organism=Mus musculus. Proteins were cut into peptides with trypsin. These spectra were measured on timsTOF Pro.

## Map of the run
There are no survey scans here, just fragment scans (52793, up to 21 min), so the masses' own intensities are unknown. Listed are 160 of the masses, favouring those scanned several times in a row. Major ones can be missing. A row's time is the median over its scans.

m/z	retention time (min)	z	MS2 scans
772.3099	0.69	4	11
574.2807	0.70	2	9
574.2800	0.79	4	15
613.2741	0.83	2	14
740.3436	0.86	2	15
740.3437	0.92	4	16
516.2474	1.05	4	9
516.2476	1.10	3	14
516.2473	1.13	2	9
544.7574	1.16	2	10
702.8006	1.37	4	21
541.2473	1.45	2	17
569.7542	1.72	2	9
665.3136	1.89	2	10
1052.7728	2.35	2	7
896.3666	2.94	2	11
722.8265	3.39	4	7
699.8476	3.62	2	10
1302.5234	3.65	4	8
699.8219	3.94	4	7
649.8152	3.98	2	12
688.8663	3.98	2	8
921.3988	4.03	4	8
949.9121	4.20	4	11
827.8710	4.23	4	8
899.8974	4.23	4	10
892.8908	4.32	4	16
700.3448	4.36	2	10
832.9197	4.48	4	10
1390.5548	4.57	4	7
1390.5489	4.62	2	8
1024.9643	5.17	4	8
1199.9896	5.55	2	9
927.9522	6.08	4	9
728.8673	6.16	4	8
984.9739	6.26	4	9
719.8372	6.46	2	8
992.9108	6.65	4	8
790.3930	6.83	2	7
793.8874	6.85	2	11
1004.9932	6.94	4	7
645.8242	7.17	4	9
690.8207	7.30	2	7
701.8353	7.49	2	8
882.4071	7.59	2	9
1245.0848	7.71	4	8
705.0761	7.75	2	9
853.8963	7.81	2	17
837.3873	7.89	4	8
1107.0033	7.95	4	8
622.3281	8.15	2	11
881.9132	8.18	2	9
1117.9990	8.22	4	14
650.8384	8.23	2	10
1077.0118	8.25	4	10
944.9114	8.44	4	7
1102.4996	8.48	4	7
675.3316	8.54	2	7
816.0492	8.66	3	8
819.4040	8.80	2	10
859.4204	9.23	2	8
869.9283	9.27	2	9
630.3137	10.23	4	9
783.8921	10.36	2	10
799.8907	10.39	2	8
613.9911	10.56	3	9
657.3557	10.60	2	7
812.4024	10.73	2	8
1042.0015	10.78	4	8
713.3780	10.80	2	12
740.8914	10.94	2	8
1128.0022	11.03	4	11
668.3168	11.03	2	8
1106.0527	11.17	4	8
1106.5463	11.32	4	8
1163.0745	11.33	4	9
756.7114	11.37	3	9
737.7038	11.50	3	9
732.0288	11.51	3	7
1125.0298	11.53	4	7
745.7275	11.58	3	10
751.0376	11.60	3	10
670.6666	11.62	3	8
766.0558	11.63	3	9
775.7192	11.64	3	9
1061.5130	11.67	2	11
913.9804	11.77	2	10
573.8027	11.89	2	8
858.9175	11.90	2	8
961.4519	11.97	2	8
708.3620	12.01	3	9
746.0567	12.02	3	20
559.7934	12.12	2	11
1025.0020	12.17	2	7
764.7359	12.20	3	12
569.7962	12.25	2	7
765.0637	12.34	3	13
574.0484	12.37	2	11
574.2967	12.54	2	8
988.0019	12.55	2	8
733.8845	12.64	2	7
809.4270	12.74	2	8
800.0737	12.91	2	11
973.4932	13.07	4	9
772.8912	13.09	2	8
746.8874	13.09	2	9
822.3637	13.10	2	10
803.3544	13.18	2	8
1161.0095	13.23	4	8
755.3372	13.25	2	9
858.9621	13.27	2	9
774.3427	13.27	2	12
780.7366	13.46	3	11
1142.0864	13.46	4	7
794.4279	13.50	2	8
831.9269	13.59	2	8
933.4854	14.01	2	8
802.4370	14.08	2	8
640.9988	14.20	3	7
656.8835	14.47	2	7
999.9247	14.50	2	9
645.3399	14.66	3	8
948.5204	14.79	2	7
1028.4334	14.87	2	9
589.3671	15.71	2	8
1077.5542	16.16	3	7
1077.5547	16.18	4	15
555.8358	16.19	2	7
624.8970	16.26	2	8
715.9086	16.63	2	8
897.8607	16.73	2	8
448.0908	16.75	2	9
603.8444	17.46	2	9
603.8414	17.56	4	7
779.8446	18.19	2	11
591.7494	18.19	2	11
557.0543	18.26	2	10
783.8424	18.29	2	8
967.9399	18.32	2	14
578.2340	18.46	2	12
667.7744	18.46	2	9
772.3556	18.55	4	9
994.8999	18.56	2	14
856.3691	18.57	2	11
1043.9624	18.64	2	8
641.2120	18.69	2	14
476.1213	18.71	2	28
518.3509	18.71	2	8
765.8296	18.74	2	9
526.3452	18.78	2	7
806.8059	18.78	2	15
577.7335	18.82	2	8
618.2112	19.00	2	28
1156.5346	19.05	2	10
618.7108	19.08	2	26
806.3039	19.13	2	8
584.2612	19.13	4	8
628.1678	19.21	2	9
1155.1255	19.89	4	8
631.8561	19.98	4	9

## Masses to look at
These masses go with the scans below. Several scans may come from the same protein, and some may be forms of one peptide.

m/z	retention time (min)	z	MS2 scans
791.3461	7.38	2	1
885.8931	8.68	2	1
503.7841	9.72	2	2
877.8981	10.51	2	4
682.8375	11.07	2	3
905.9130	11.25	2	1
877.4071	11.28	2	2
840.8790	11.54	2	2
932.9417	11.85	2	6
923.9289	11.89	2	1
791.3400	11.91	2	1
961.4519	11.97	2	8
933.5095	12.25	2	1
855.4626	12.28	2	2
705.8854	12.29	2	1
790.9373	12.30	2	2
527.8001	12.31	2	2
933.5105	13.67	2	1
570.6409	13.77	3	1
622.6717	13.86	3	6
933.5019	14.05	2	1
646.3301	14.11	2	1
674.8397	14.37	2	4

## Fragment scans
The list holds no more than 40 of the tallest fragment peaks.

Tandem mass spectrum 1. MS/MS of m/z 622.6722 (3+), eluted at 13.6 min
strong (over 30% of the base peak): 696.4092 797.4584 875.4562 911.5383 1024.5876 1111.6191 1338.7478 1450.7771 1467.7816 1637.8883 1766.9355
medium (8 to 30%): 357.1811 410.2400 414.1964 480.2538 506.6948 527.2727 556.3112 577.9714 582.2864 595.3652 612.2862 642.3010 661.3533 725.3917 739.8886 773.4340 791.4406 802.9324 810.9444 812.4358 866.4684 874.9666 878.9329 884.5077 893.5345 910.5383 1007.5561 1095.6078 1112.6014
Ion assignments: y4 at 595.3652 | y5 +T at 696.4092 | y6 +T at 797.4584 | y7 +L at 910.5383 | y8 +N at 1024.5876 | y9 +S at 1111.6191 | y9^2 at 556.3112 | y11 +NL at 1338.7478 | y12 +E at 1467.7816 | y14 +GL at 1637.8883 | y15 +E at 1766.9355 | b6 at 642.3010 | y8-NH3 at 1007.5561 | y11-NH3^2 at 661.3533 | y12-NH3 at 1450.7771 | y12-H2O^2 at 725.3917 | y14-NH3^2 at 810.9444 | y15-H2O^2 at 874.9666 | y15-NH3^2 at 875.4562 | internal GLEN at 414.1964 | y7 iso1 at 911.5383
Possible sequences:
1. VEGLENLSNLTTLH[Carbamidomethyl]LR, leaning, 70%

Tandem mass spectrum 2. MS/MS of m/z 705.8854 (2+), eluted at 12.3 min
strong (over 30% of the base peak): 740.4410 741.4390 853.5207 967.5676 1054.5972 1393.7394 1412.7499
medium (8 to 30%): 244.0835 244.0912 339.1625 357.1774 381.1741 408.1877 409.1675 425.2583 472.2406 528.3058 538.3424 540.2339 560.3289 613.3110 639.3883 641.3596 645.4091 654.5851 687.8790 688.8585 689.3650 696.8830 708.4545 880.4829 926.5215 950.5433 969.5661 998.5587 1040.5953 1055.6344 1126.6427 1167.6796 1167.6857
Ion assignments: y3 +HLR at 425.2583 | y4 +L at 538.3424 | y5 +T at 639.3883 | y6 +T at 740.4410 | y7 +L at 853.5207 | y8 +N at 967.5676 | y9 +S at 1054.5972 | y10 +L at 1167.6857 | y11^2 +N at 641.3596 | b2 +EN at 244.0912 | b3 +L at 357.1774 | y8-NH3 at 950.5433 | b3-H2O at 339.1625 | b5-H2O at 540.2339 | prec-H2O^2 at 696.8830
Possible sequences:
1. ENLSNLTTLHLR, confident, 99%

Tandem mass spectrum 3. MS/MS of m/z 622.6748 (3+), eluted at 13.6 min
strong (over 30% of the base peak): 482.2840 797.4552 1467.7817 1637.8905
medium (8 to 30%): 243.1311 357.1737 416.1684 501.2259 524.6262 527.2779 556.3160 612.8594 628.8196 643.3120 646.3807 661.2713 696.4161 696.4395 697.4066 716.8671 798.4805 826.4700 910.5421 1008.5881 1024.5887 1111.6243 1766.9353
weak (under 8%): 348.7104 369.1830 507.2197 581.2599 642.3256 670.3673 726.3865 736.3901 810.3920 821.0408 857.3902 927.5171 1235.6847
Ion assignments: y3 +H[Carbamidomethyl]LR at 482.2840 | y5 +TL at 696.4161 | y5^2 at 348.7104 | y6 +T at 797.4552 | y7 +L at 910.5421 | y8 +N at 1024.5887 | y9 +S at 1111.6243 | y9^2 at 556.3160 | y10^2 +L at 612.8594 | y12 +EN at 1467.7817 | y14 +GL at 1637.8905 | y15 +E at 1766.9353 | internal LEN at 357.1737
Possible sequences:
1. VEGLENLSNLTTLH[Carbamidomethyl]LR, leaning, 70%

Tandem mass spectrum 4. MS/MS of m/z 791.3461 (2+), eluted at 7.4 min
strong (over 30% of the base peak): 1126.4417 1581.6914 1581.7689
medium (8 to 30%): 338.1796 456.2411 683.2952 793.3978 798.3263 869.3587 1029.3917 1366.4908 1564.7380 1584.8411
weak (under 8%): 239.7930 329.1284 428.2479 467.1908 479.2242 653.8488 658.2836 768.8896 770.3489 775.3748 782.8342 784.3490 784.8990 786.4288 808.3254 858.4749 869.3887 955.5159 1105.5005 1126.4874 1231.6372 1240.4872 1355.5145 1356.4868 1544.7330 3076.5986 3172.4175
Ion assignments: y2 +YR at 338.1796 | y5 +ETD at 683.2952 | y6 +D at 798.3263 | y7 +A at 869.3587 | y8 +C[Carbamidomethyl] at 1029.3917 | y9 +P at 1126.4417 | y10 +N at 1240.4872 | y11 +D at 1355.5145 | b4 at 456.2411 | a4 at 428.2479 | prec-NH3^2 at 782.8342 | internal PC[Carbamidomethyl]A at 329.1284
Possible sequences:
1. LLDNPC[Carbamidomethyl]ADETDYR, confident, 99%

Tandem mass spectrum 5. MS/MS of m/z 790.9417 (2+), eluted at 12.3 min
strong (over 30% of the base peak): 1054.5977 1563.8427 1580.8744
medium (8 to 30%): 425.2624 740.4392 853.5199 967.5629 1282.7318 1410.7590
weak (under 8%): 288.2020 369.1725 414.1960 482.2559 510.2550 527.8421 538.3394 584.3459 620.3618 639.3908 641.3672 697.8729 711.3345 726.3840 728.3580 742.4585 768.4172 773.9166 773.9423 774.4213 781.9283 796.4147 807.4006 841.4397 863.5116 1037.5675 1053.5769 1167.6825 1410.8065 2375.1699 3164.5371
Relative to scan 2, the neutral mass is about 170.11 Da heavier. The peaks in common include that scan's y4, y5, y6, y7, y8, y9, y10 and y11^2. Shifted by that mass: that scan's b2 to 414.1960 (b4 here).
Ion assignments: y2 +LR at 288.2020 | y3 +H at 425.2624 | y4 +L at 538.3394 | y5 +T at 639.3908 | y6 +T at 740.4392 | y7 +L at 853.5199 | y8 +N at 967.5629 | y9 +S at 1054.5977 | y10 +L at 1167.6825 | y10^2 at 584.3459 | y11^2 +N at 641.3672 | y12 +E at 1410.7590 | b4 at 414.1960 | b7 +LSN at 728.3580 | b8 +L at 841.4397 | y9-NH3 at 1037.5675 | b5-NH3 at 510.2550 | b7-NH3 at 711.3345 | prec-H2O^2 at 781.9283 | prec at 1580.8744
Possible sequences:
1. GLENLSNLTTLHLR, confident, 99%

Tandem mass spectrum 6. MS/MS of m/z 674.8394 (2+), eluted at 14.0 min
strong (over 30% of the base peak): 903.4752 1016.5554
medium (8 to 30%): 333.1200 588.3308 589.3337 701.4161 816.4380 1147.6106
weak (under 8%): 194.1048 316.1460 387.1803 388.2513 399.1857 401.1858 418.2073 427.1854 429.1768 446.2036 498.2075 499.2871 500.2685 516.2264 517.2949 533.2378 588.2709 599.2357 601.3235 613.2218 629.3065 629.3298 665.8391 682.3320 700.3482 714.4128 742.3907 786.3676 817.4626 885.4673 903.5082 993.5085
Ion assignments: y3 +LAK[Carbamidomethyl] at 388.2513 | y4 +E at 517.2949 | y5 +A at 588.3308 | y6 +L at 701.4161 | y7 +D at 816.4380 | y8 +S at 903.4752 | y9 +I at 1016.5554 | y10 +M at 1147.6106 | b3 +SNM at 333.1200 | b4 +I at 446.2036 | b5 +S at 533.2378 | y4-H2O at 499.2871 | y4-NH3 at 500.2685 | y8-H2O at 885.4673 | b4-NH3 at 429.1768 | a4 at 418.2073 | prec-H2O^2 at 665.8391 | internal ISD at 316.1460
Possible sequences:
1. SNMISDLAELAK[Carbamidomethyl], doubtful, 35%
2. SNMISDLAE[Carbamidomethyl]LAK, doubtful, 20%

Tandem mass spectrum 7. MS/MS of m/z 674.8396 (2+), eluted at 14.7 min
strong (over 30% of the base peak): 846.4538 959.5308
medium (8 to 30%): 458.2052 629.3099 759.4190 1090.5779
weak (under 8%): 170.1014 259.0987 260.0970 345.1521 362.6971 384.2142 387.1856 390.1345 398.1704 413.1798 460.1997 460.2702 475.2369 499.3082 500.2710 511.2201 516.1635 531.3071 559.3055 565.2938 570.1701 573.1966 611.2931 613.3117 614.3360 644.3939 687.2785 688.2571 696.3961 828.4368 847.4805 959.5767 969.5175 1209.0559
Ion assignments: y4 at 460.2702 | y5 +A at 531.3071 | y6 +L at 644.3939 | y7 +D at 759.4190 | y8 +S at 846.4538 | y9 +I at 959.5308 | y10 +M at 1090.5779 | b2 +[Carbamidomethyl]-SN at 259.0987 | b3 +M at 390.1345 | y8-H2O at 828.4368 | b6-H2O at 687.2785 | b6-NH3 at 688.2571 | internal SDLA at 387.1856
Possible sequences:
1. [Carbamidomethyl]-SNMISDLAELAK, leaning, 65%

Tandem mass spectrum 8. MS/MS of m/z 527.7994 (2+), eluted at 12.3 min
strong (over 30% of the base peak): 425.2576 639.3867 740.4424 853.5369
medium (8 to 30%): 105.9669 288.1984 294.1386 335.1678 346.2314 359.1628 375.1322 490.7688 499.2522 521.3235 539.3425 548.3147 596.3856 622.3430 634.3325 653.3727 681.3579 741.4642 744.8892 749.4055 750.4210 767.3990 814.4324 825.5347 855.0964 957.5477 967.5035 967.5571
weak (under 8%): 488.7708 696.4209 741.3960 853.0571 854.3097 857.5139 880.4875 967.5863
Relative to scan 2, this peptide measures about 356.17 Da lighter. Shared peaks include scan 2's y3, y5, y6, y7 and y8.
Ion assignments: y2 +LR at 288.1984 | y3 +H at 425.2576 | y5 +TL at 639.3867 | y6 +T at 740.4424 | y7 +L at 853.5369 | y8 +N at 967.5571 | b7 at 767.3990 | b8 +L at 880.4875 | y4-NH3 at 521.3235 | b5-H2O at 499.2522 | b7-H2O at 749.4055
Possible sequences:
1. SNLTTLHLR, confident, 99%

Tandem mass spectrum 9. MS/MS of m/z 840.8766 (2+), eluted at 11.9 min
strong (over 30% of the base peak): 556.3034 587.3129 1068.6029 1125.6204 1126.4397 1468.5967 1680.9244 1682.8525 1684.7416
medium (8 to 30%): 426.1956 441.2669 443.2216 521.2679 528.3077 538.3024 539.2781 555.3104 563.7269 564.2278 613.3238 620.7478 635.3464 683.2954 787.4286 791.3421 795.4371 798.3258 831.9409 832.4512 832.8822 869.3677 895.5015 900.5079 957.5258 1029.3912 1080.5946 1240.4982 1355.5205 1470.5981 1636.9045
Against scan 4, this peptide measures about 99.06 Da heavier. The peaks in common include scan 4's y5, y6, y7, y8, y9, y10 and y11. Shifted by that mass: scan 4's b4 to 555.3104 (b5 here).
Ion assignments: y5 at 683.2954 | y6 +D at 798.3258 | y7 +A at 869.3677 | y8 +C[Carbamidomethyl] at 1029.3912 | y9 +P at 1126.4397 | y9^2 at 563.7269 | y10 +N at 1240.4982 | y10^2 at 620.7478 | y11 +D at 1355.5205 | y12 +L at 1468.5967 | y13^2 +L at 791.3421 | b4 at 441.2669 | b5 +N at 555.3104 | b6-NH3 at 635.3464
Possible sequences:
1. VLLDNPC[Carbamidomethyl]ADETDYR, confident, 99%

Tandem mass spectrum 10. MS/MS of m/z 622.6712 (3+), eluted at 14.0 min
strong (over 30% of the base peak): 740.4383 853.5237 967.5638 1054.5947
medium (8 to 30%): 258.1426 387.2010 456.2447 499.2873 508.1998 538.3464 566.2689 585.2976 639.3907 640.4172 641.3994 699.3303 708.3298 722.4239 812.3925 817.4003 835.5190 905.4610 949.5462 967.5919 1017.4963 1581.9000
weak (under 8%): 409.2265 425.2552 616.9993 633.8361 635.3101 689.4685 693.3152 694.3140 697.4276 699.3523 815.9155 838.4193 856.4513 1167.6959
Against scan 5, the neutral mass is about 285.12 Da heavier. Shared peaks include that scan's y3, y4, y5, y6, y7, y8, y9 and y10. Shifted by that mass: scan 5's b4 to 699.3303 (b6 here).
Ion assignments: y3 +HLR at 425.2552 | y4 +L at 538.3464 | y5 +T at 639.3907 | y6 +T at 740.4383 | y7 +L at 853.5237 | y8 +N at 967.5638 | y9 +S at 1054.5947 | y10 +L at 1167.6959 | b4 at 456.2447 | b6 +EN at 699.3303 | y6-H2O at 722.4239 | y7-H2O at 835.5190 | y8-H2O at 949.5462 | a2 at 258.1426 | prec-NH3^3 at 616.9993
Possible sequences:
1. [Carbamidomethyl]-VEGLENLSNLTTLHLR, leaning, 75%

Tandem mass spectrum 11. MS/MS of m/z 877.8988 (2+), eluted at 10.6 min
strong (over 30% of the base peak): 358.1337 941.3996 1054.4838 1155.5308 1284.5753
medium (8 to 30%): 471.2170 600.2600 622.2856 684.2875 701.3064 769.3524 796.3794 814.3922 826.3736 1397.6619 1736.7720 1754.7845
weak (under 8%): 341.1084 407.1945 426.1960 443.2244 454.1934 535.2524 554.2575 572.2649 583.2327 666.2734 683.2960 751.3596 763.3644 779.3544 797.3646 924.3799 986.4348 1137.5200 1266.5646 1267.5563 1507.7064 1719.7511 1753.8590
Ion assignments: y3 +EMK at 407.1945 | y4 +Q at 535.2524 | y5 +S at 622.2856 | y6 +F at 769.3524 | y7 +G at 826.3736 | y8 +N[Deamidated] at 941.3996 | y9 +L at 1054.4838 | y10 +T at 1155.5308 | y11 +E at 1284.5753 | y12 +I at 1397.6619 | y13^2 +Q at 763.3644 | b3 +DNQ at 358.1337 | b4 +I at 471.2170 | b5 +E at 600.2600 | b6 +T at 701.3064 | b7 +L at 814.3922 | b9 +N[Deamidated]G at 986.4348 | y8-NH3 at 924.3799 | y10-H2O at 1137.5200 | y11-H2O at 1266.5646 | y11-NH3 at 1267.5563 | y13-H2O at 1507.7064 | b3-NH3 at 341.1084 | b4-NH3 at 454.1934 | b5-NH3 at 583.2327 | b6-H2O at 683.2960 | b6-NH3 at 684.2875 | b7-H2O at 796.3794 | b7-NH3 at 797.3646 | a4 at 443.2244 | a5 at 572.2649 | prec at 1754.7845
Possible sequences:
1. DNQIETLN[Deamidated]GFSQEMK, confident, 99%

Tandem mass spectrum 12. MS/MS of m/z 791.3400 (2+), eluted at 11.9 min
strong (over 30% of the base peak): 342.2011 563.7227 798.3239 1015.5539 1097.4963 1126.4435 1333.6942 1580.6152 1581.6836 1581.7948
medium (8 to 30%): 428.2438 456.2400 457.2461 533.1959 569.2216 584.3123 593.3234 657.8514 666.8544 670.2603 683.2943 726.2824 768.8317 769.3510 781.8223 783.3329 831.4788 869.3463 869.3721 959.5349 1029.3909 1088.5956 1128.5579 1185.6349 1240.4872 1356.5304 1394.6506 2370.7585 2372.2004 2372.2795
The same precursor as scan 4, but 5 min later. Shared peaks include that scan's b4, y5, y6, y8, y9 and y10.
Ion assignments: y5 at 683.2943 | y6 +D at 798.3239 | y8 +C[Carbamidomethyl]A at 1029.3909 | y9 +P at 1126.4435 | y9^2 at 563.7227 | y10 +N at 1240.4872 | b3 +LLD at 342.2011 | b4 +N at 456.2400 | y12-NH3^2 at 726.2824 | prec at 1581.6836
Possible sequences:
1. LLDNPC[Carbamidomethyl]ADETDYR, confident, 99%

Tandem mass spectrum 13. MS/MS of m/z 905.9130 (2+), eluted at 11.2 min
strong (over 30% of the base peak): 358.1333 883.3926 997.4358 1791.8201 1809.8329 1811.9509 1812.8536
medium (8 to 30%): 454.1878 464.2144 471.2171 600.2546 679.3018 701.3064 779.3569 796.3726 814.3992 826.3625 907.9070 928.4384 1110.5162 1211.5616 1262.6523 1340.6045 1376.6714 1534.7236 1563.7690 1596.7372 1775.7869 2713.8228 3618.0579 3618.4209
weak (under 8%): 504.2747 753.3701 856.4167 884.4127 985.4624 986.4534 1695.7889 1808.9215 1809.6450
Ion assignments: y3 +EM[Carbamidomethyl]K at 464.2144 | y5 +SQ at 679.3018 | y6 +F at 826.3625 | y7 +G at 883.3926 | y8 +N at 997.4358 | y9 +L at 1110.5162 | y10 +T at 1211.5616 | y11 +E at 1340.6045 | y14 +NQI at 1695.7889 | b3 +DNQ at 358.1333 | b4 +I at 471.2171 | b5 +E at 600.2546 | b6 +T at 701.3064 | b8 +LN at 928.4384 | b4-NH3 at 454.1878 | b7-H2O at 796.3726
Possible sequences:
1. DNQIETLNGFSQEM[Carbamidomethyl]K, tentative, 45%
2. DNQIETLNGFSQE[Carbamidomethyl]MK, doubtful, 25%

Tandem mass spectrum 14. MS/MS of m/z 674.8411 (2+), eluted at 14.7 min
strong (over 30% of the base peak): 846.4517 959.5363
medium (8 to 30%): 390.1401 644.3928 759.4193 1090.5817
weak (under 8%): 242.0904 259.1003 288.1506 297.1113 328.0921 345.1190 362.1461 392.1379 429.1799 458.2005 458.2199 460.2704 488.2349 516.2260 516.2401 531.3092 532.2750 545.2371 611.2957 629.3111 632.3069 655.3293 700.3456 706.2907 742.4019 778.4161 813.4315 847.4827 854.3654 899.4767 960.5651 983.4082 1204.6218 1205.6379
Ion assignments: y4 at 460.2704 | y5 +A at 531.3092 | y6 +L at 644.3928 | y7 +D at 759.4193 | y8 +S at 846.4517 | y9 +I at 959.5363 | y10 +M at 1090.5817 | y11 +N at 1204.6218 | b2 +[Carbamidomethyl]-SN at 259.1003 | b3 +M at 390.1401 | y7-NH3 at 742.4019 | a3 at 362.1461
Possible sequences:
1. [Carbamidomethyl]-SNMISDLAELAK, leaning, 80%

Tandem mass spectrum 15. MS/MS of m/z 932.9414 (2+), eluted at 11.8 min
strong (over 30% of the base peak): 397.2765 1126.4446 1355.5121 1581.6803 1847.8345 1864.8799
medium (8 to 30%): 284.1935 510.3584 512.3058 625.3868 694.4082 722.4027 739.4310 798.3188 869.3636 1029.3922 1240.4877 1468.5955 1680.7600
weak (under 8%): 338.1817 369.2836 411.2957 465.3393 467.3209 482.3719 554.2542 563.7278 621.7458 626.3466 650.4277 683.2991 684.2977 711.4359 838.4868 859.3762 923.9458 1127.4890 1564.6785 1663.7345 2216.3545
Against scan 9, the neutral mass is about 184.13 Da heavier. Recurring here: that scan's y6, y7, y8, y9, y9^2, y10, y11 and y12. Moved by the same mass: scan 9's b4 to 625.3868 (b6 here), b5 to 739.4310 (b7 here).
Ion assignments: y2 +YR at 338.1817 | y4 +TD at 554.2542 | y5 +E at 683.2991 | y6 +D at 798.3188 | y7 +A at 869.3636 | y8 +C[Carbamidomethyl] at 1029.3922 | y9 +P at 1126.4446 | y9^2 at 563.7278 | y10 +N at 1240.4877 | y11 +D at 1355.5121 | y12 +L at 1468.5955 | y13 +L at 1581.6803 | y14 +V at 1680.7600 | b3 +ALV at 284.1935 | b4 +L at 397.2765 | b5 +L at 510.3584 | b6 +D at 625.3868 | b7 +N at 739.4310 | y14-NH3 at 1663.7345 | b7-NH3 at 722.4027 | a4 at 369.2836 | a5 at 482.3719 | a7 at 711.4359 | prec-H2O^2 at 923.9458 | prec at 1864.8799
Possible sequences:
1. ALVLLDNPC[Carbamidomethyl]ADETDYR, confident, 99%

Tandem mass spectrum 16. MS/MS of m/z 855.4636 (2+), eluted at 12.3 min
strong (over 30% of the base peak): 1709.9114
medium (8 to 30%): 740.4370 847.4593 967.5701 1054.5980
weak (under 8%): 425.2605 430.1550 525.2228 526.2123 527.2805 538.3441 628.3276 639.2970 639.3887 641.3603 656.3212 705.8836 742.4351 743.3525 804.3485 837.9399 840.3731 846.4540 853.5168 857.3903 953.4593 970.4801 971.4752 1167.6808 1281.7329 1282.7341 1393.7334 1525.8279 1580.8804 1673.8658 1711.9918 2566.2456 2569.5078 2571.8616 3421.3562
Against scan 5, the neutral mass is about 129.04 Da heavier. Shared peaks include that scan's y4, y5, y6, y7, y8, y9, y10 and y11^2. Moved by the same mass: that scan's b7 to 857.3903 (b8 here), b8 to 970.4801 (b9 here).
Ion assignments: y3 +HLR at 425.2605 | y4 +L at 538.3441 | y5 +T at 639.3887 | y6 +T at 740.4370 | y7 +L at 853.5168 | y8 +N at 967.5701 | y9 +S at 1054.5980 | y10 +L at 1167.6808 | y11 +N at 1281.7329 | y11^2 at 641.3603 | y12^2 +E at 705.8836 | y14 +GL at 1580.8804 | b6 at 656.3212 | b7 +S at 743.3525 | b8 +N at 857.3903 | b9 +L at 970.4801 | y12-NH3 at 1393.7334 | b5-H2O at 525.2228 | b5-NH3 at 526.2123 | b6-NH3 at 639.2970 | b8-NH3 at 840.3731 | b9-NH3 at 953.4593 | a6 at 628.3276 | prec-H2O^2 at 846.4540 | prec at 1709.9114 | b9 iso1 at 971.4752
Possible sequences:
1. EGLENLSNLTTLHLR, confident, 99%

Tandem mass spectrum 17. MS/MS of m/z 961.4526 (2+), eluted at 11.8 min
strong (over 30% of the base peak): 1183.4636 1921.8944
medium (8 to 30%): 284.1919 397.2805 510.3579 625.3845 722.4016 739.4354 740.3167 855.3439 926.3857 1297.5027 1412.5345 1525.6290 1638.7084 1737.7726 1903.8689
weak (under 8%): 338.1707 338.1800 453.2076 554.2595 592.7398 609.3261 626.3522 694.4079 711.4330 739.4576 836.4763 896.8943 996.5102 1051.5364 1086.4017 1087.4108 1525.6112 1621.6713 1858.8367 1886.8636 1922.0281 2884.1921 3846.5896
Compared with scan 15, this peptide measures about 57.02 Da heavier. Shared peaks include that scan's b3, b4, b5, b6, b7, y2 and y4. Moved by the same mass: scan 15's y5 to 740.3167, y6 to 855.3439, y7 to 926.3857, y8 to 1086.4017, y9 to 1183.4636.
Ion assignments: y2 +YR at 338.1800 | y3 +D at 453.2076 | y4 +T at 554.2595 | y5 +E[Carbamidomethyl] at 740.3167 | y6 +D at 855.3439 | y7 +A at 926.3857 | y8 +C[Carbamidomethyl] at 1086.4017 | y9 +P at 1183.4636 | y10 +N at 1297.5027 | y11 +D at 1412.5345 | y12 +L at 1525.6290 | y13 +L at 1638.7084 | y14 +V at 1737.7726 | b3 +ALV at 284.1919 | b4 +L at 397.2805 | b5 +L at 510.3579 | b6 +D at 625.3845 | b7 +N at 739.4354 | b8 +P at 836.4763 | b9 +C[Carbamidomethyl] at 996.5102 | y13-NH3 at 1621.6713 | b7-NH3 at 722.4016 | a7 at 711.4330 | prec at 1921.8944 | y8 iso1 at 1087.4108
Possible sequences:
1. ALVLLDNPC[Carbamidomethyl]ADE[Carbamidomethyl]TDYR, fairly confident, 90%

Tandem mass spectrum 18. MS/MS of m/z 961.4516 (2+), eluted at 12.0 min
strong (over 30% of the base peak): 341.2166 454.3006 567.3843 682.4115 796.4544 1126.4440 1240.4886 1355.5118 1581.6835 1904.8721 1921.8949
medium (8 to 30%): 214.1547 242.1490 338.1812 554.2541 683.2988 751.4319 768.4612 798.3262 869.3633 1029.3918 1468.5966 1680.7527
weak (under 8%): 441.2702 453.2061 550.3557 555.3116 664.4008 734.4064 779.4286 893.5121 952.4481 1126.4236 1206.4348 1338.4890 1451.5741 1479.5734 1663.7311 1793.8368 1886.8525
Same precursor as scan 17 and at about the same time. A modification may sit on another residue here, which would move the fragments between the two sites. The peaks in common include that scan's y2, y3 and y4.
Ion assignments: y2 +YR at 338.1812 | y3 +D at 453.2061 | y4 +T at 554.2541 | y5 +E at 683.2988 | y6 +D at 798.3262 | y7 +A at 869.3633 | y8 +C[Carbamidomethyl] at 1029.3918 | y9 +P at 1126.4440 | y10 +N at 1240.4886 | y11 +D at 1355.5118 | y12 +L at 1468.5966 | y13 +L at 1581.6835 | y14 +V at 1680.7527 | y15 +L at 1793.8368 | b2 +[Carbamidomethyl]-AL at 242.1490 | b3 +V at 341.2166 | b4 +L at 454.3006 | b5 +L at 567.3843 | b6 +D at 682.4115 | b7 +N at 796.4544 | b8 +P at 893.5121 | y11-NH3 at 1338.4890 | y12-NH3 at 1451.5741 | y14-NH3 at 1663.7311 | b6-H2O at 664.4008 | b7-NH3 at 779.4286 | a2 at 214.1547 | a7 at 768.4612 | prec-H2O^2 at 952.4481 | prec at 1921.8949 | internal VLLD at 441.2702
Possible sequences:
1. [Carbamidomethyl]-ALVLLDNPC[Carbamidomethyl]ADETDYR, fairly confident, 90%

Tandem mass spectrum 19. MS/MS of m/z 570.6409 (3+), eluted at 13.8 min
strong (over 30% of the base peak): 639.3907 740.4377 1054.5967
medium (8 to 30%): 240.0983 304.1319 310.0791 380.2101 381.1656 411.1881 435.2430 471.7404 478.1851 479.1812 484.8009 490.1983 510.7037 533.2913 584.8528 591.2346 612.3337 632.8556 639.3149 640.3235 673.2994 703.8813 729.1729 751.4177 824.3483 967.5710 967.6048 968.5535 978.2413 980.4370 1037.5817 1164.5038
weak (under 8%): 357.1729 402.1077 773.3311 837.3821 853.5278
Same neutral mass as scan 16, in a different charge state. Recurring here: that scan's y5, y6, y7, y8 and y9.
Ion assignments: y5 at 639.3907 | y6 +T at 740.4377 | y7 +L at 853.5278 | y8 +N at 967.5710 | y9 +S at 1054.5967 | y11-NH3^2 at 632.8556 | b4-H2O at 411.1881 | internal LEN at 357.1729
Possible sequences:
1. EGLENLSNLTTLHLR, fairly confident, 90%

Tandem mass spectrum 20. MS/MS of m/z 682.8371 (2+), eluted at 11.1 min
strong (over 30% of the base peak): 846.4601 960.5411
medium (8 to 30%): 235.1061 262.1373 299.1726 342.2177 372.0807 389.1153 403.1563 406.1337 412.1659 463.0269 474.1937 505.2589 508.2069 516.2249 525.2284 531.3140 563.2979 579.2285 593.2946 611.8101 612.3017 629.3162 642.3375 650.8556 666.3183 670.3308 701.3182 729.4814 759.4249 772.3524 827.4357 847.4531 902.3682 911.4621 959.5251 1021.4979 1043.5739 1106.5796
Ion assignments: y5 at 531.3140 | y7 +DL at 759.4249 | y8 +S at 846.4601 | y9 +I at 959.5251 | y10 +M[Oxidation] at 1106.5796 | b3 +[Carbamidomethyl]-SNM[Oxidation] at 406.1337 | b3-NH3 at 389.1153
Possible sequences:
1. [Carbamidomethyl]-SNM[Oxidation]ISDLAELAK, doubtful, 25%

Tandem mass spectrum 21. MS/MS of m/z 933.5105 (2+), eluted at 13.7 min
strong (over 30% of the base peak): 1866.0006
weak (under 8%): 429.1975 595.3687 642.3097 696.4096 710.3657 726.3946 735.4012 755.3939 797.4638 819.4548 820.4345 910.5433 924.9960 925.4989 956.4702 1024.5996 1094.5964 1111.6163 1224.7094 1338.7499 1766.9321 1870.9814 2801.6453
Ion assignments: y4 at 595.3687 | y5 +T at 696.4096 | y6 +T at 797.4638 | y7 +L at 910.5433 | y8 +N at 1024.5996 | y9 +S at 1111.6163 | y10 +L at 1224.7094 | y11 +N at 1338.7499 | y14^2 +GLE at 819.4548 | y15 +E at 1766.9321 | b6 at 642.3097 | b7 +L at 755.3939 | b9 +SN at 956.4702 | y9-NH3 at 1094.5964 | prec-NH3^2 at 924.9960 | prec at 1866.0006 | internal EGLE at 429.1975 | prec-NH3^2 iso1 at 925.4989
Possible sequences:
1. VEGLENLSNLTTLH[Carbamidomethyl]LR, leaning, 70%

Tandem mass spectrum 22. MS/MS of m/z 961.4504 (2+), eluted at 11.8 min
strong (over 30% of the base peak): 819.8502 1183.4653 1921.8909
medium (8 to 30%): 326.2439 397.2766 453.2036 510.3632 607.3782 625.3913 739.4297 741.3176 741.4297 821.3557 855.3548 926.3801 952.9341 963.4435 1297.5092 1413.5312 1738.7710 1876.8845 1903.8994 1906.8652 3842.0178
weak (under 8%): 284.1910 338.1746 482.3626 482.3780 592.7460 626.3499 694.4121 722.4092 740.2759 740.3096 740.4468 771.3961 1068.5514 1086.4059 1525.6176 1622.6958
The same precursor as scan 17 and at about the same time. Shared peaks include that scan's y3, y5, y6, y7, y8, y9, y10 and y12.
Ion assignments: y2 +YR at 338.1746 | y3 +D at 453.2036 | y5 +E[Carbamidomethyl]T at 740.3096 | y6 +D at 855.3548 | y7 +A at 926.3801 | y8 +C[Carbamidomethyl] at 1086.4059 | y9 +P at 1183.4653 | y10 +N at 1297.5092 | y12 +LD at 1525.6176 | y13^2 +L at 819.8502 | b3 +ALV at 284.1910 | b4 +L at 397.2766 | b5 +L at 510.3632 | b6 +D at 625.3913 | b7 +N at 739.4297 | b6-H2O at 607.3782 | b7-NH3 at 722.4092 | prec-NH3^2 at 952.9341 | prec at 1921.8909 | internal LVL at 326.2439
Possible sequences:
1. ALVLLDNPC[Carbamidomethyl]ADE[Carbamidomethyl]TDYR, tentative, 60%
2. ALVLLDNPC[Carbamidomethyl]ADETD[Carbamidomethyl]YR, doubtful, 10%

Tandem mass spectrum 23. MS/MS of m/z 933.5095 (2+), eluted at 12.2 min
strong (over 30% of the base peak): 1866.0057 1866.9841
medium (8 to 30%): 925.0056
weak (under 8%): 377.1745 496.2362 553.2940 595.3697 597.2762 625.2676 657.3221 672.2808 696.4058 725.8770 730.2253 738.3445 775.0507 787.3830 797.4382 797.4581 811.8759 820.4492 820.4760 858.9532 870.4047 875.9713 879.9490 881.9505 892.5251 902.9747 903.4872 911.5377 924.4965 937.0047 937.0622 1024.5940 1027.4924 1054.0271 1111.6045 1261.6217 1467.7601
Ion assignments: y4 at 595.3697 | y5 +T at 696.4058 | y6 +T at 797.4581 | y8 +NL at 1024.5940 | y9 +S at 1111.6045 | y12 +ENL at 1467.7601 | y7-H2O at 892.5251 | y12-NH3^2 at 725.8770 | b6-NH3 at 625.2676 | prec-H2O^2 at 924.4965 | prec-NH3^2 at 925.0056 | prec at 1866.0057
Possible sequences:
1. VEGLENLSNLTTLH[Carbamidomethyl]LR, doubtful, 35%

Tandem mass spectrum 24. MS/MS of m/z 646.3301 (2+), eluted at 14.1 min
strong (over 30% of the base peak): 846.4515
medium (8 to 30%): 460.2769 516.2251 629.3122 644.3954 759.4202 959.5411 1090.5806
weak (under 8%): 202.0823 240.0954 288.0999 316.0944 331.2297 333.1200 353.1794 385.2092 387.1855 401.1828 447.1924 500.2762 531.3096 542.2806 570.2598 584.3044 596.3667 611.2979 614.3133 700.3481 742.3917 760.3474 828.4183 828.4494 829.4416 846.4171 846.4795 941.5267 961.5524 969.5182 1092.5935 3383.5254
Ion assignments: y3 +LAK at 331.2297 | y4 +E at 460.2769 | y5 +A at 531.3096 | y6 +L at 644.3954 | y7 +D at 759.4202 | y8 +S at 846.4515 | y9 +I at 959.5411 | y10 +M at 1090.5806 | b2 +SN at 202.0823 | b3 +M at 333.1200 | y7-NH3 at 742.3917 | y8-H2O at 828.4494 | y8-NH3 at 829.4416 | y9-H2O at 941.5267 | b3-NH3 at 316.0944 | internal AELA at 385.2092 | internal SDLA at 387.1855
Possible sequences:
1. SNMISDLAELAK, confident, 99%

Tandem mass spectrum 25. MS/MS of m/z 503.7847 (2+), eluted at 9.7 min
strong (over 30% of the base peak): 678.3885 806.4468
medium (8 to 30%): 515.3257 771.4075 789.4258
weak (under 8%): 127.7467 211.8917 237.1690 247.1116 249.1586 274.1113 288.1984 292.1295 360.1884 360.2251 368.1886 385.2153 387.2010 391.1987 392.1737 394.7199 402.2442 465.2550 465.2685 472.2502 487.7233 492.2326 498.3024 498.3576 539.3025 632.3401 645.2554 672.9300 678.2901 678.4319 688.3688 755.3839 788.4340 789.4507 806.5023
Ion assignments: y2 +LR at 288.1984 | y3 +N at 402.2442 | y4 +L at 515.3257 | y5 +Y at 678.3885 | y6 +Q at 806.4468 | y3-NH3 at 385.2153 | y4-NH3 at 498.3024 | y6-NH3 at 789.4258 | internal QY at 292.1295
Possible sequences:
1. SLQYLNLR, confident, 99%

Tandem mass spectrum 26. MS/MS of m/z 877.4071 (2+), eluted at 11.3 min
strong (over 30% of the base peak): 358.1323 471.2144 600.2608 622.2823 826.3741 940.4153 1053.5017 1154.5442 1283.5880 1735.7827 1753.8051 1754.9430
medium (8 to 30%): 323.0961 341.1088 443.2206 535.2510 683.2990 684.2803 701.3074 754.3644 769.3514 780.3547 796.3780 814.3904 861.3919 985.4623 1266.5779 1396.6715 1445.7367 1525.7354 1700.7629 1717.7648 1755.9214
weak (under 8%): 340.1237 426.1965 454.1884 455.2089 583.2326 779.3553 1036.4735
Compared with scan 11, this peptide measures about 0.98 Da lighter. Shared peaks include that scan's b4, b5, b6, b7, y4, y5, y6 and y7. Shifted by that mass: that scan's b9 to 985.4623, y8 to 940.4153, y9 to 1053.5017, y10 to 1154.5442, y11 to 1283.5880.
Ion assignments: y4 at 535.2510 | y5 +S at 622.2823 | y6 +F at 769.3514 | y7 +G at 826.3741 | y8 +N at 940.4153 | y9 +L at 1053.5017 | y10 +T at 1154.5442 | y11 +E at 1283.5880 | y12 +I at 1396.6715 | b3 +DNQ at 358.1323 | b4 +I at 471.2144 | b5 +E at 600.2608 | b6 +T at 701.3074 | b7 +L at 814.3904 | b9 +NG at 985.4623 | y9-NH3 at 1036.4735 | y13-NH3^2 at 754.3644 | b3-H2O at 340.1237 | b3-NH3 at 341.1088 | b4-NH3 at 454.1884 | b5-NH3 at 583.2326 | b6-H2O at 683.2990 | b6-NH3 at 684.2803 | b7-H2O at 796.3780 | a4 at 443.2206 | prec at 1753.8051
Possible sequences:
1. DNQIETLNGFSQEMK, confident, 99%

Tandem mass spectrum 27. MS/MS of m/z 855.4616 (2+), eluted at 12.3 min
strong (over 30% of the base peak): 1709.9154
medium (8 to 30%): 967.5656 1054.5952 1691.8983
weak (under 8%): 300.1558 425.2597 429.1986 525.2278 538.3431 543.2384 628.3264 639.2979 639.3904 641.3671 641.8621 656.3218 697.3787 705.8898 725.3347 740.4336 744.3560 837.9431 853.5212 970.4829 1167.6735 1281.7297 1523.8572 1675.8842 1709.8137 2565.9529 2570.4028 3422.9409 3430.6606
Same precursor as scan 16 and at about the same time. The peaks in common include scan 16's y6, y7, y8, y9, y10, y11, y11^2 and y12^2.
Ion assignments: y3 +HLR at 425.2597 | y4 +L at 538.3431 | y5 +T at 639.3904 | y6 +T at 740.4336 | y7 +L at 853.5212 | y8 +N at 967.5656 | y9 +S at 1054.5952 | y10 +L at 1167.6735 | y11 +N at 1281.7297 | y11^2 at 641.3671 | y12^2 +E at 705.8898 | y13 +L at 1523.8572 | b3 +EGL at 300.1558 | b4 +E at 429.1986 | b5 +N at 543.2384 | b6 +L at 656.3218 | b9 +SNL at 970.4829 | y12-NH3^2 at 697.3787 | b5-H2O at 525.2278 | b6-NH3 at 639.2979 | b7-H2O at 725.3347 | a6 at 628.3264 | prec at 1709.9154
Possible sequences:
1. EGLENLSNLTTLHLR, confident, 99%

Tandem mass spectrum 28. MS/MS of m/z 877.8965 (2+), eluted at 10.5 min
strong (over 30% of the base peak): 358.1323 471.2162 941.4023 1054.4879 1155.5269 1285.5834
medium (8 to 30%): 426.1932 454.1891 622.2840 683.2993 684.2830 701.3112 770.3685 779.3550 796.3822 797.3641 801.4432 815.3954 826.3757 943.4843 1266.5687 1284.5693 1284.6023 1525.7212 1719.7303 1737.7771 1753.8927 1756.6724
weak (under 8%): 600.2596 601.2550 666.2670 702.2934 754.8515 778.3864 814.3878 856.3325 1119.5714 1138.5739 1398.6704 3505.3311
Same precursor as scan 11 and at about the same time. Shared peaks include that scan's b6, b7, y5, y7, y8, y9, y10 and y11.
Ion assignments: y5 at 622.2840 | y7 +GF at 826.3757 | y8 +N[Deamidated] at 941.4023 | y9 +L at 1054.4879 | y10 +T at 1155.5269 | y11 +E at 1284.5693 | y13 +QI at 1525.7212 | b3 +DNQ at 358.1323 | b4 +I at 471.2162 | b5 +E at 600.2596 | b6 +T at 701.3112 | b7 +L at 814.3878 | y11-H2O at 1266.5687 | y13-NH3^2 at 754.8515 | b4-NH3 at 454.1891 | b6-H2O at 683.2993 | b6-NH3 at 684.2830 | b7-H2O at 796.3822 | b7-NH3 at 797.3641
Possible sequences:
1. DNQIETLN[Deamidated]GFSQEMK, confident, 99%

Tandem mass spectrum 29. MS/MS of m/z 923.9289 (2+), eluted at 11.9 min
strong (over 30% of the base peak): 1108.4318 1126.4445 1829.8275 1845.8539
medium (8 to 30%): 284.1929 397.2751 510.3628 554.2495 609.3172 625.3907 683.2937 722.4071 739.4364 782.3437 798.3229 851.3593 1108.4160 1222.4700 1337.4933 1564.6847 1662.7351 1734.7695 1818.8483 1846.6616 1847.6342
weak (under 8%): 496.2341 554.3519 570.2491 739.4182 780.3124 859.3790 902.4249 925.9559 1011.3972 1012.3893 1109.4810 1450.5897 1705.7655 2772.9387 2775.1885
Relative to scan 15, this peptide measures about 18.03 Da lighter. Recurring here: scan 15's b3, b4, b5, b6, b7, y4 and y5. Moved by the same mass: that scan's y6 to 780.3124, y9 to 1108.4318, y10 to 1222.4700, y11 to 1337.4933, y12 to 1450.5897.
Ion assignments: y4 at 554.2495 | y5 +E at 683.2937 | y6 +D[Dehydrated] at 780.3124 | y7 +A at 851.3593 | y8 +C[Carbamidomethyl] at 1011.3972 | y9 +P at 1108.4318 | y10 +N at 1222.4700 | y11 +D at 1337.4933 | y12 +L at 1450.5897 | y13^2 +L at 782.3437 | y14 +V at 1662.7351 | b3 +ALV at 284.1929 | b4 +L at 397.2751 | b5 +L at 510.3628 | b6 +D at 625.3907 | b7 +N at 739.4364 | b7-NH3 at 722.4071
Possible sequences:
1. ALVLLDNPC[Carbamidomethyl]AD[Dehydrated]ETDYR, leaning, 75%

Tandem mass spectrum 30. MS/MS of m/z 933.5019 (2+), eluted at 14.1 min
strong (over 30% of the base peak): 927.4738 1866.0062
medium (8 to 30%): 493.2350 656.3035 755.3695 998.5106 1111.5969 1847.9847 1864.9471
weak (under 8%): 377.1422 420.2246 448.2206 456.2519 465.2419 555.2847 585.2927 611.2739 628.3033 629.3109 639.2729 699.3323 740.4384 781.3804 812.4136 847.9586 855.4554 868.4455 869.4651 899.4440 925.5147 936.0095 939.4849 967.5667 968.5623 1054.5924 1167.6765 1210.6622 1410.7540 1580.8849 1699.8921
Ion assignments: y6 at 740.4384 | y8 +NL at 967.5667 | y9 +S at 1054.5924 | y10 +L at 1167.6765 | y12 +EN at 1410.7540 | y14 +GL at 1580.8849 | y15^2 +E at 855.4554 | b4 at 456.2519 | b5 +E at 585.2927 | b6 +N at 699.3323 | b7 +L at 812.4136 | b8 +S at 899.4440 | prec at 1866.0062
Possible sequences:
1. [Carbamidomethyl]-VEGLENLSNLTTLHLR, tentative, 40%

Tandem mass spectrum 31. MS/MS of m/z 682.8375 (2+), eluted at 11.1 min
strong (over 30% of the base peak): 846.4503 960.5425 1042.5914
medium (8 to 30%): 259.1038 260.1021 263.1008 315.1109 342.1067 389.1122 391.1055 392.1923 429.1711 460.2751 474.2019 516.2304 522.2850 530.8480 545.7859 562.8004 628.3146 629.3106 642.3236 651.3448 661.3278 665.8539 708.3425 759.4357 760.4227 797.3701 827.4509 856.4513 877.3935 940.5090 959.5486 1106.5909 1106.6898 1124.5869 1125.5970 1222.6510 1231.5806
Ion assignments: none made
Possible sequences: not identified

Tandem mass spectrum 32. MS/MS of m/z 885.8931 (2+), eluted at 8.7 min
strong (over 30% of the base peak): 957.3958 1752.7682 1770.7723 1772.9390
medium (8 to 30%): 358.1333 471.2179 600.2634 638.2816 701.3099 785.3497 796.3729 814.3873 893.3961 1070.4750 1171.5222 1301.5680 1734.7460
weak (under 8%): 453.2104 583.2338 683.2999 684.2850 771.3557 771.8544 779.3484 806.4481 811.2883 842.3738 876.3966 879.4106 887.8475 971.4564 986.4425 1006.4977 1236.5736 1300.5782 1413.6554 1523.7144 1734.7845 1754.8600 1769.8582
Relative to scan 11, this peptide measures about 15.99 Da heavier. The peaks in common include scan 11's b3, b4, b5, b6, b7 and b9. Shifted by that mass: that scan's y5 to 638.2816, y6 to 785.3497, y7 to 842.3738, y8 to 957.3958, y9 to 1070.4750.
Ion assignments: y5 at 638.2816 | y6 +F at 785.3497 | y7 +G at 842.3738 | y8 +N[Deamidated] at 957.3958 | y9 +L at 1070.4750 | y10 +T at 1171.5222 | y11 +E at 1300.5782 | y12 +I at 1413.6554 | y13^2 +Q at 771.3557 | b3 +DNQ at 358.1333 | b4 +I at 471.2179 | b5 +E at 600.2634 | b6 +T at 701.3099 | b7 +L at 814.3873 | b9 +N[Deamidated]G at 986.4425 | y8-CH4SO at 893.3961 | y11-CH4SO at 1236.5736 | y13-H2O at 1523.7144 | b4-H2O at 453.2104 | b5-NH3 at 583.2338 | b6-H2O at 683.2999 | b6-NH3 at 684.2850 | b7-H2O at 796.3729 | prec at 1770.7723 | y13^2 iso1 at 771.8544
Possible sequences:
1. DNQIETLN[Deamidated]GFSQEM[Oxidation]K, confident, 99%

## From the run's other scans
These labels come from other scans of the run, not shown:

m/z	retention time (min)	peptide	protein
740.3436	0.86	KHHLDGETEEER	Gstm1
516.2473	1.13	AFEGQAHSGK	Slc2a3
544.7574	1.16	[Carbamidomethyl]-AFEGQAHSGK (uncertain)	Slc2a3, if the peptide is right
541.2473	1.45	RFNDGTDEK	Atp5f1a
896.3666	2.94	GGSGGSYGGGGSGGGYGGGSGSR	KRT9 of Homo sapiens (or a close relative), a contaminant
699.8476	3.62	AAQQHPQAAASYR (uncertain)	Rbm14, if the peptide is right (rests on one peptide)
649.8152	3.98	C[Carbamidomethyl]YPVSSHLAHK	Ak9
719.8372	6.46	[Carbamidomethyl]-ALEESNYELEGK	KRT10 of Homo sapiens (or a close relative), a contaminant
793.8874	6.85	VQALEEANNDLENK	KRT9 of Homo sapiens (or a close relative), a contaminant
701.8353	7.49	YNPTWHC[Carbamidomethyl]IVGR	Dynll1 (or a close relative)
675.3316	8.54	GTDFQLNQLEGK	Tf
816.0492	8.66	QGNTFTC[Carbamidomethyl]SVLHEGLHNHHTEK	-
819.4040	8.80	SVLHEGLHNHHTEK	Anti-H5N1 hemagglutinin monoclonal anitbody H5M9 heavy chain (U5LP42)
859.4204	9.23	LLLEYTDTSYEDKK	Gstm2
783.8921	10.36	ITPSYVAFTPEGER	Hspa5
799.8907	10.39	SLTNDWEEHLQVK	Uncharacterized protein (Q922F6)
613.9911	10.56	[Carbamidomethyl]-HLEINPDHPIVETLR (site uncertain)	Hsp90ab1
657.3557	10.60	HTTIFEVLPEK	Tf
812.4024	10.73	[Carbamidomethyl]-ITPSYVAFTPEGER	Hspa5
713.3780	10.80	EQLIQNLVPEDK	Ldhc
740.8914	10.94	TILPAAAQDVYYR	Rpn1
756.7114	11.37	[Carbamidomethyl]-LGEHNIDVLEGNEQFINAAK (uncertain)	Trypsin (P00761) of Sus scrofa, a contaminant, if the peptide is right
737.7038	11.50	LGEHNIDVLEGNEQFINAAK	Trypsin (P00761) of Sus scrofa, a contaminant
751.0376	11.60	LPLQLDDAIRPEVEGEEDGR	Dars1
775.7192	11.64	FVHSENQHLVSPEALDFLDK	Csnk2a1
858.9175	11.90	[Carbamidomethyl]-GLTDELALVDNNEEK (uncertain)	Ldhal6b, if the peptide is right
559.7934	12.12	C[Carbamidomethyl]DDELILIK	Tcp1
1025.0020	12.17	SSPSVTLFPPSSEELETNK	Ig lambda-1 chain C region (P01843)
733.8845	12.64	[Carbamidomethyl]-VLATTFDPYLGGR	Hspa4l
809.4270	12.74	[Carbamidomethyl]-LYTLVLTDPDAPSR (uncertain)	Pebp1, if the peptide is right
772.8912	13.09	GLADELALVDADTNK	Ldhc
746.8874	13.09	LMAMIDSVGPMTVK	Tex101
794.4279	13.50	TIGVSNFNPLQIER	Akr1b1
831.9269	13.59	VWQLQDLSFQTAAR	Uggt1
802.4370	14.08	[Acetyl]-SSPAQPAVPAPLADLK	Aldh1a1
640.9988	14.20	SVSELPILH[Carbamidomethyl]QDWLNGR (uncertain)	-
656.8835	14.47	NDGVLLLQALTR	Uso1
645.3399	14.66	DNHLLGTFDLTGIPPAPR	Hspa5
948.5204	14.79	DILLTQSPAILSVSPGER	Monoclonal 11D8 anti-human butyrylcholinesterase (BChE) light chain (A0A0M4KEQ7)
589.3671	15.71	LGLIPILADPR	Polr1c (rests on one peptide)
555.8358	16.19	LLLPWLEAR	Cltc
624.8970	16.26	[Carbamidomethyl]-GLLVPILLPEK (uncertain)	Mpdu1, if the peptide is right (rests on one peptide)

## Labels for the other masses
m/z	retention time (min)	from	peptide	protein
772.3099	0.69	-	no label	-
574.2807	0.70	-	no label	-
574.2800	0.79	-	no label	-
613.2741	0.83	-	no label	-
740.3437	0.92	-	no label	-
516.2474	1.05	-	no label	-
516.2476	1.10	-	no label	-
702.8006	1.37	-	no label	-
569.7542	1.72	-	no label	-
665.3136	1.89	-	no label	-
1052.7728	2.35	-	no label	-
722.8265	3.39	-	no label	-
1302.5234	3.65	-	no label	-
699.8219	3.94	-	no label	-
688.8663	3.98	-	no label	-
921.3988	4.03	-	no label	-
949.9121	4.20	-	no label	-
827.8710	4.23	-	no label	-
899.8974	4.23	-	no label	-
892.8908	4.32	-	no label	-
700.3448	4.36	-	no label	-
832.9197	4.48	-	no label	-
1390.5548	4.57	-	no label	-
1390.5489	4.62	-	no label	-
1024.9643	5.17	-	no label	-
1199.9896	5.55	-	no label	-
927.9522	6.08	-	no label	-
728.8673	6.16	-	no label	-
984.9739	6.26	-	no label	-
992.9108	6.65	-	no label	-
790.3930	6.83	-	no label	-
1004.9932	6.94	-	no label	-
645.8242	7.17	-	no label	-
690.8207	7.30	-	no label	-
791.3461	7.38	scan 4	LLDNPC[Carbamidomethyl]ADETDYR	Lrrc23
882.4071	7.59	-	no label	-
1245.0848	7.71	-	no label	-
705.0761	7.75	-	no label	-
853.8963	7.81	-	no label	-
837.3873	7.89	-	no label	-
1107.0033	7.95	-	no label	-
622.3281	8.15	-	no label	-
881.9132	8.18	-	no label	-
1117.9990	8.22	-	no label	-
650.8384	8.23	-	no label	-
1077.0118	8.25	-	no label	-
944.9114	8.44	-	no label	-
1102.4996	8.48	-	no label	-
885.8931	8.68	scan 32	DNQIETLN[Deamidated]GFSQEM[Oxidation]K	Lrrc23
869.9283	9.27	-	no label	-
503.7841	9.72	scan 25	SLQYLNLR	Lrrc23
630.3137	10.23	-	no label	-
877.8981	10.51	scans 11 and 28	DNQIETLN[Deamidated]GFSQEMK	Lrrc23
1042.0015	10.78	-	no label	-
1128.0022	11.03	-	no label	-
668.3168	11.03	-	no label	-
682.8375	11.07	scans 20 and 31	[Carbamidomethyl]-SNM[Oxidation]ISDLAELAK (only a guess)	Lrrc23, if the peptide is right
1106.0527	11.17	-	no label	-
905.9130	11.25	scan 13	DNQIETLNGFSQEM[Carbamidomethyl]K (only a guess)	Lrrc23, if the peptide is right
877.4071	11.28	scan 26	DNQIETLNGFSQEMK	Lrrc23
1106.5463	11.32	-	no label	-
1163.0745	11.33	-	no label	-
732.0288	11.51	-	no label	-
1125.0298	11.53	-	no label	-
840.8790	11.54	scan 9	VLLDNPC[Carbamidomethyl]ADETDYR	Lrrc23
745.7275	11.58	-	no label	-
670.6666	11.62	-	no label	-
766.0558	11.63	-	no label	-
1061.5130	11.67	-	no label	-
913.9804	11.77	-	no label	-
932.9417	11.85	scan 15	ALVLLDNPC[Carbamidomethyl]ADETDYR	Lrrc23
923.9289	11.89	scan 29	ALVLLDNPC[Carbamidomethyl]AD[Dehydrated]ETDYR (uncertain)	Lrrc23, if the peptide is right
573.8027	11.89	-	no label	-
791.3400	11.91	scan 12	LLDNPC[Carbamidomethyl]ADETDYR	Lrrc23
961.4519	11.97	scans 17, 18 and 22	ALVLLDNPC[Carbamidomethyl]ADE[Carbamidomethyl]TDYR	Lrrc23
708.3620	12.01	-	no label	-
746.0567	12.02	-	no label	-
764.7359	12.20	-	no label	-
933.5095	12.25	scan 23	VEGLENLSNLTTLH[Carbamidomethyl]LR (only a guess)	Lrrc23, if the peptide is right
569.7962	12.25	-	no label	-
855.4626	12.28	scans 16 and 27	EGLENLSNLTTLHLR	Lrrc23
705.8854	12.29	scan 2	ENLSNLTTLHLR	Lrrc23
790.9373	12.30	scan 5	GLENLSNLTTLHLR	Lrrc23
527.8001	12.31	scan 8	SNLTTLHLR	Lrrc23
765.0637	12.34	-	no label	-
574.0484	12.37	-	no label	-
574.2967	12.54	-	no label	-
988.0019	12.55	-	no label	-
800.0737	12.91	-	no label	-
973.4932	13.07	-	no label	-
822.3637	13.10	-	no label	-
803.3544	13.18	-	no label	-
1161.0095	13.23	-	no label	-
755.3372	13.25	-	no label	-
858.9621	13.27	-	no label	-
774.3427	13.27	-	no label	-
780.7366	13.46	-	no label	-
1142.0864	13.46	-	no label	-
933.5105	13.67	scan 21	VEGLENLSNLTTLH[Carbamidomethyl]LR (uncertain)	Lrrc23, if the peptide is right
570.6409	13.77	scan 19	EGLENLSNLTTLHLR	Lrrc23
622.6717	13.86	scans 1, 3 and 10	[Carbamidomethyl]-VEGLENLSNLTTLHLR (uncertain)	Lrrc23, if the peptide is right
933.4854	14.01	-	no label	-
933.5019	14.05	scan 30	[Carbamidomethyl]-VEGLENLSNLTTLHLR (only a guess)	Lrrc23, if the peptide is right
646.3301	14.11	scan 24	SNMISDLAELAK	Lrrc23
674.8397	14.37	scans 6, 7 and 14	[Carbamidomethyl]-SNMISDLAELAK (uncertain)	Lrrc23, if the peptide is right
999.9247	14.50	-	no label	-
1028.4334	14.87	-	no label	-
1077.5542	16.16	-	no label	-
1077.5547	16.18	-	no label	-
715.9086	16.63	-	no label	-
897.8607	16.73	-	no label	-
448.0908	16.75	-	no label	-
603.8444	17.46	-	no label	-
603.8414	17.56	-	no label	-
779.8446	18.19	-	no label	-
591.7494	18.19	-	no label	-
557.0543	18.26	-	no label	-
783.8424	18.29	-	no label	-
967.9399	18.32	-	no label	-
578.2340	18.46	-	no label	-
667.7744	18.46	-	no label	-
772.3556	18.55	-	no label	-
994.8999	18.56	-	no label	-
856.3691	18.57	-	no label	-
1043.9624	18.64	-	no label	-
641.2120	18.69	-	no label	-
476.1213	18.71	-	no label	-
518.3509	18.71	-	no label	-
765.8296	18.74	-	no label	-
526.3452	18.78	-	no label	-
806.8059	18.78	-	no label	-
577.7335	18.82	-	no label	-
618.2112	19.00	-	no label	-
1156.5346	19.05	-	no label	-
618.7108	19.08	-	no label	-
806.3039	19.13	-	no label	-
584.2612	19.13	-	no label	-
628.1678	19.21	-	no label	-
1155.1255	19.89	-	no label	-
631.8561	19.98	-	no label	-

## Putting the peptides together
- Scans 2, 4, 5, 8, 9, 11, 12, 15, 16, 17, 18, 19, 24, 25, 26, 27, 28 and 32: 10 peptides of Leucine-rich repeat-containing protein 23 (Lrrc23, O35125). These scans cover residues 213-262 and 271-286 of its 340 residues. Scans 1, 3, 6, 7, 10, 13, 14, 20, 21, 22, 23, 29 and 30 may belong here too.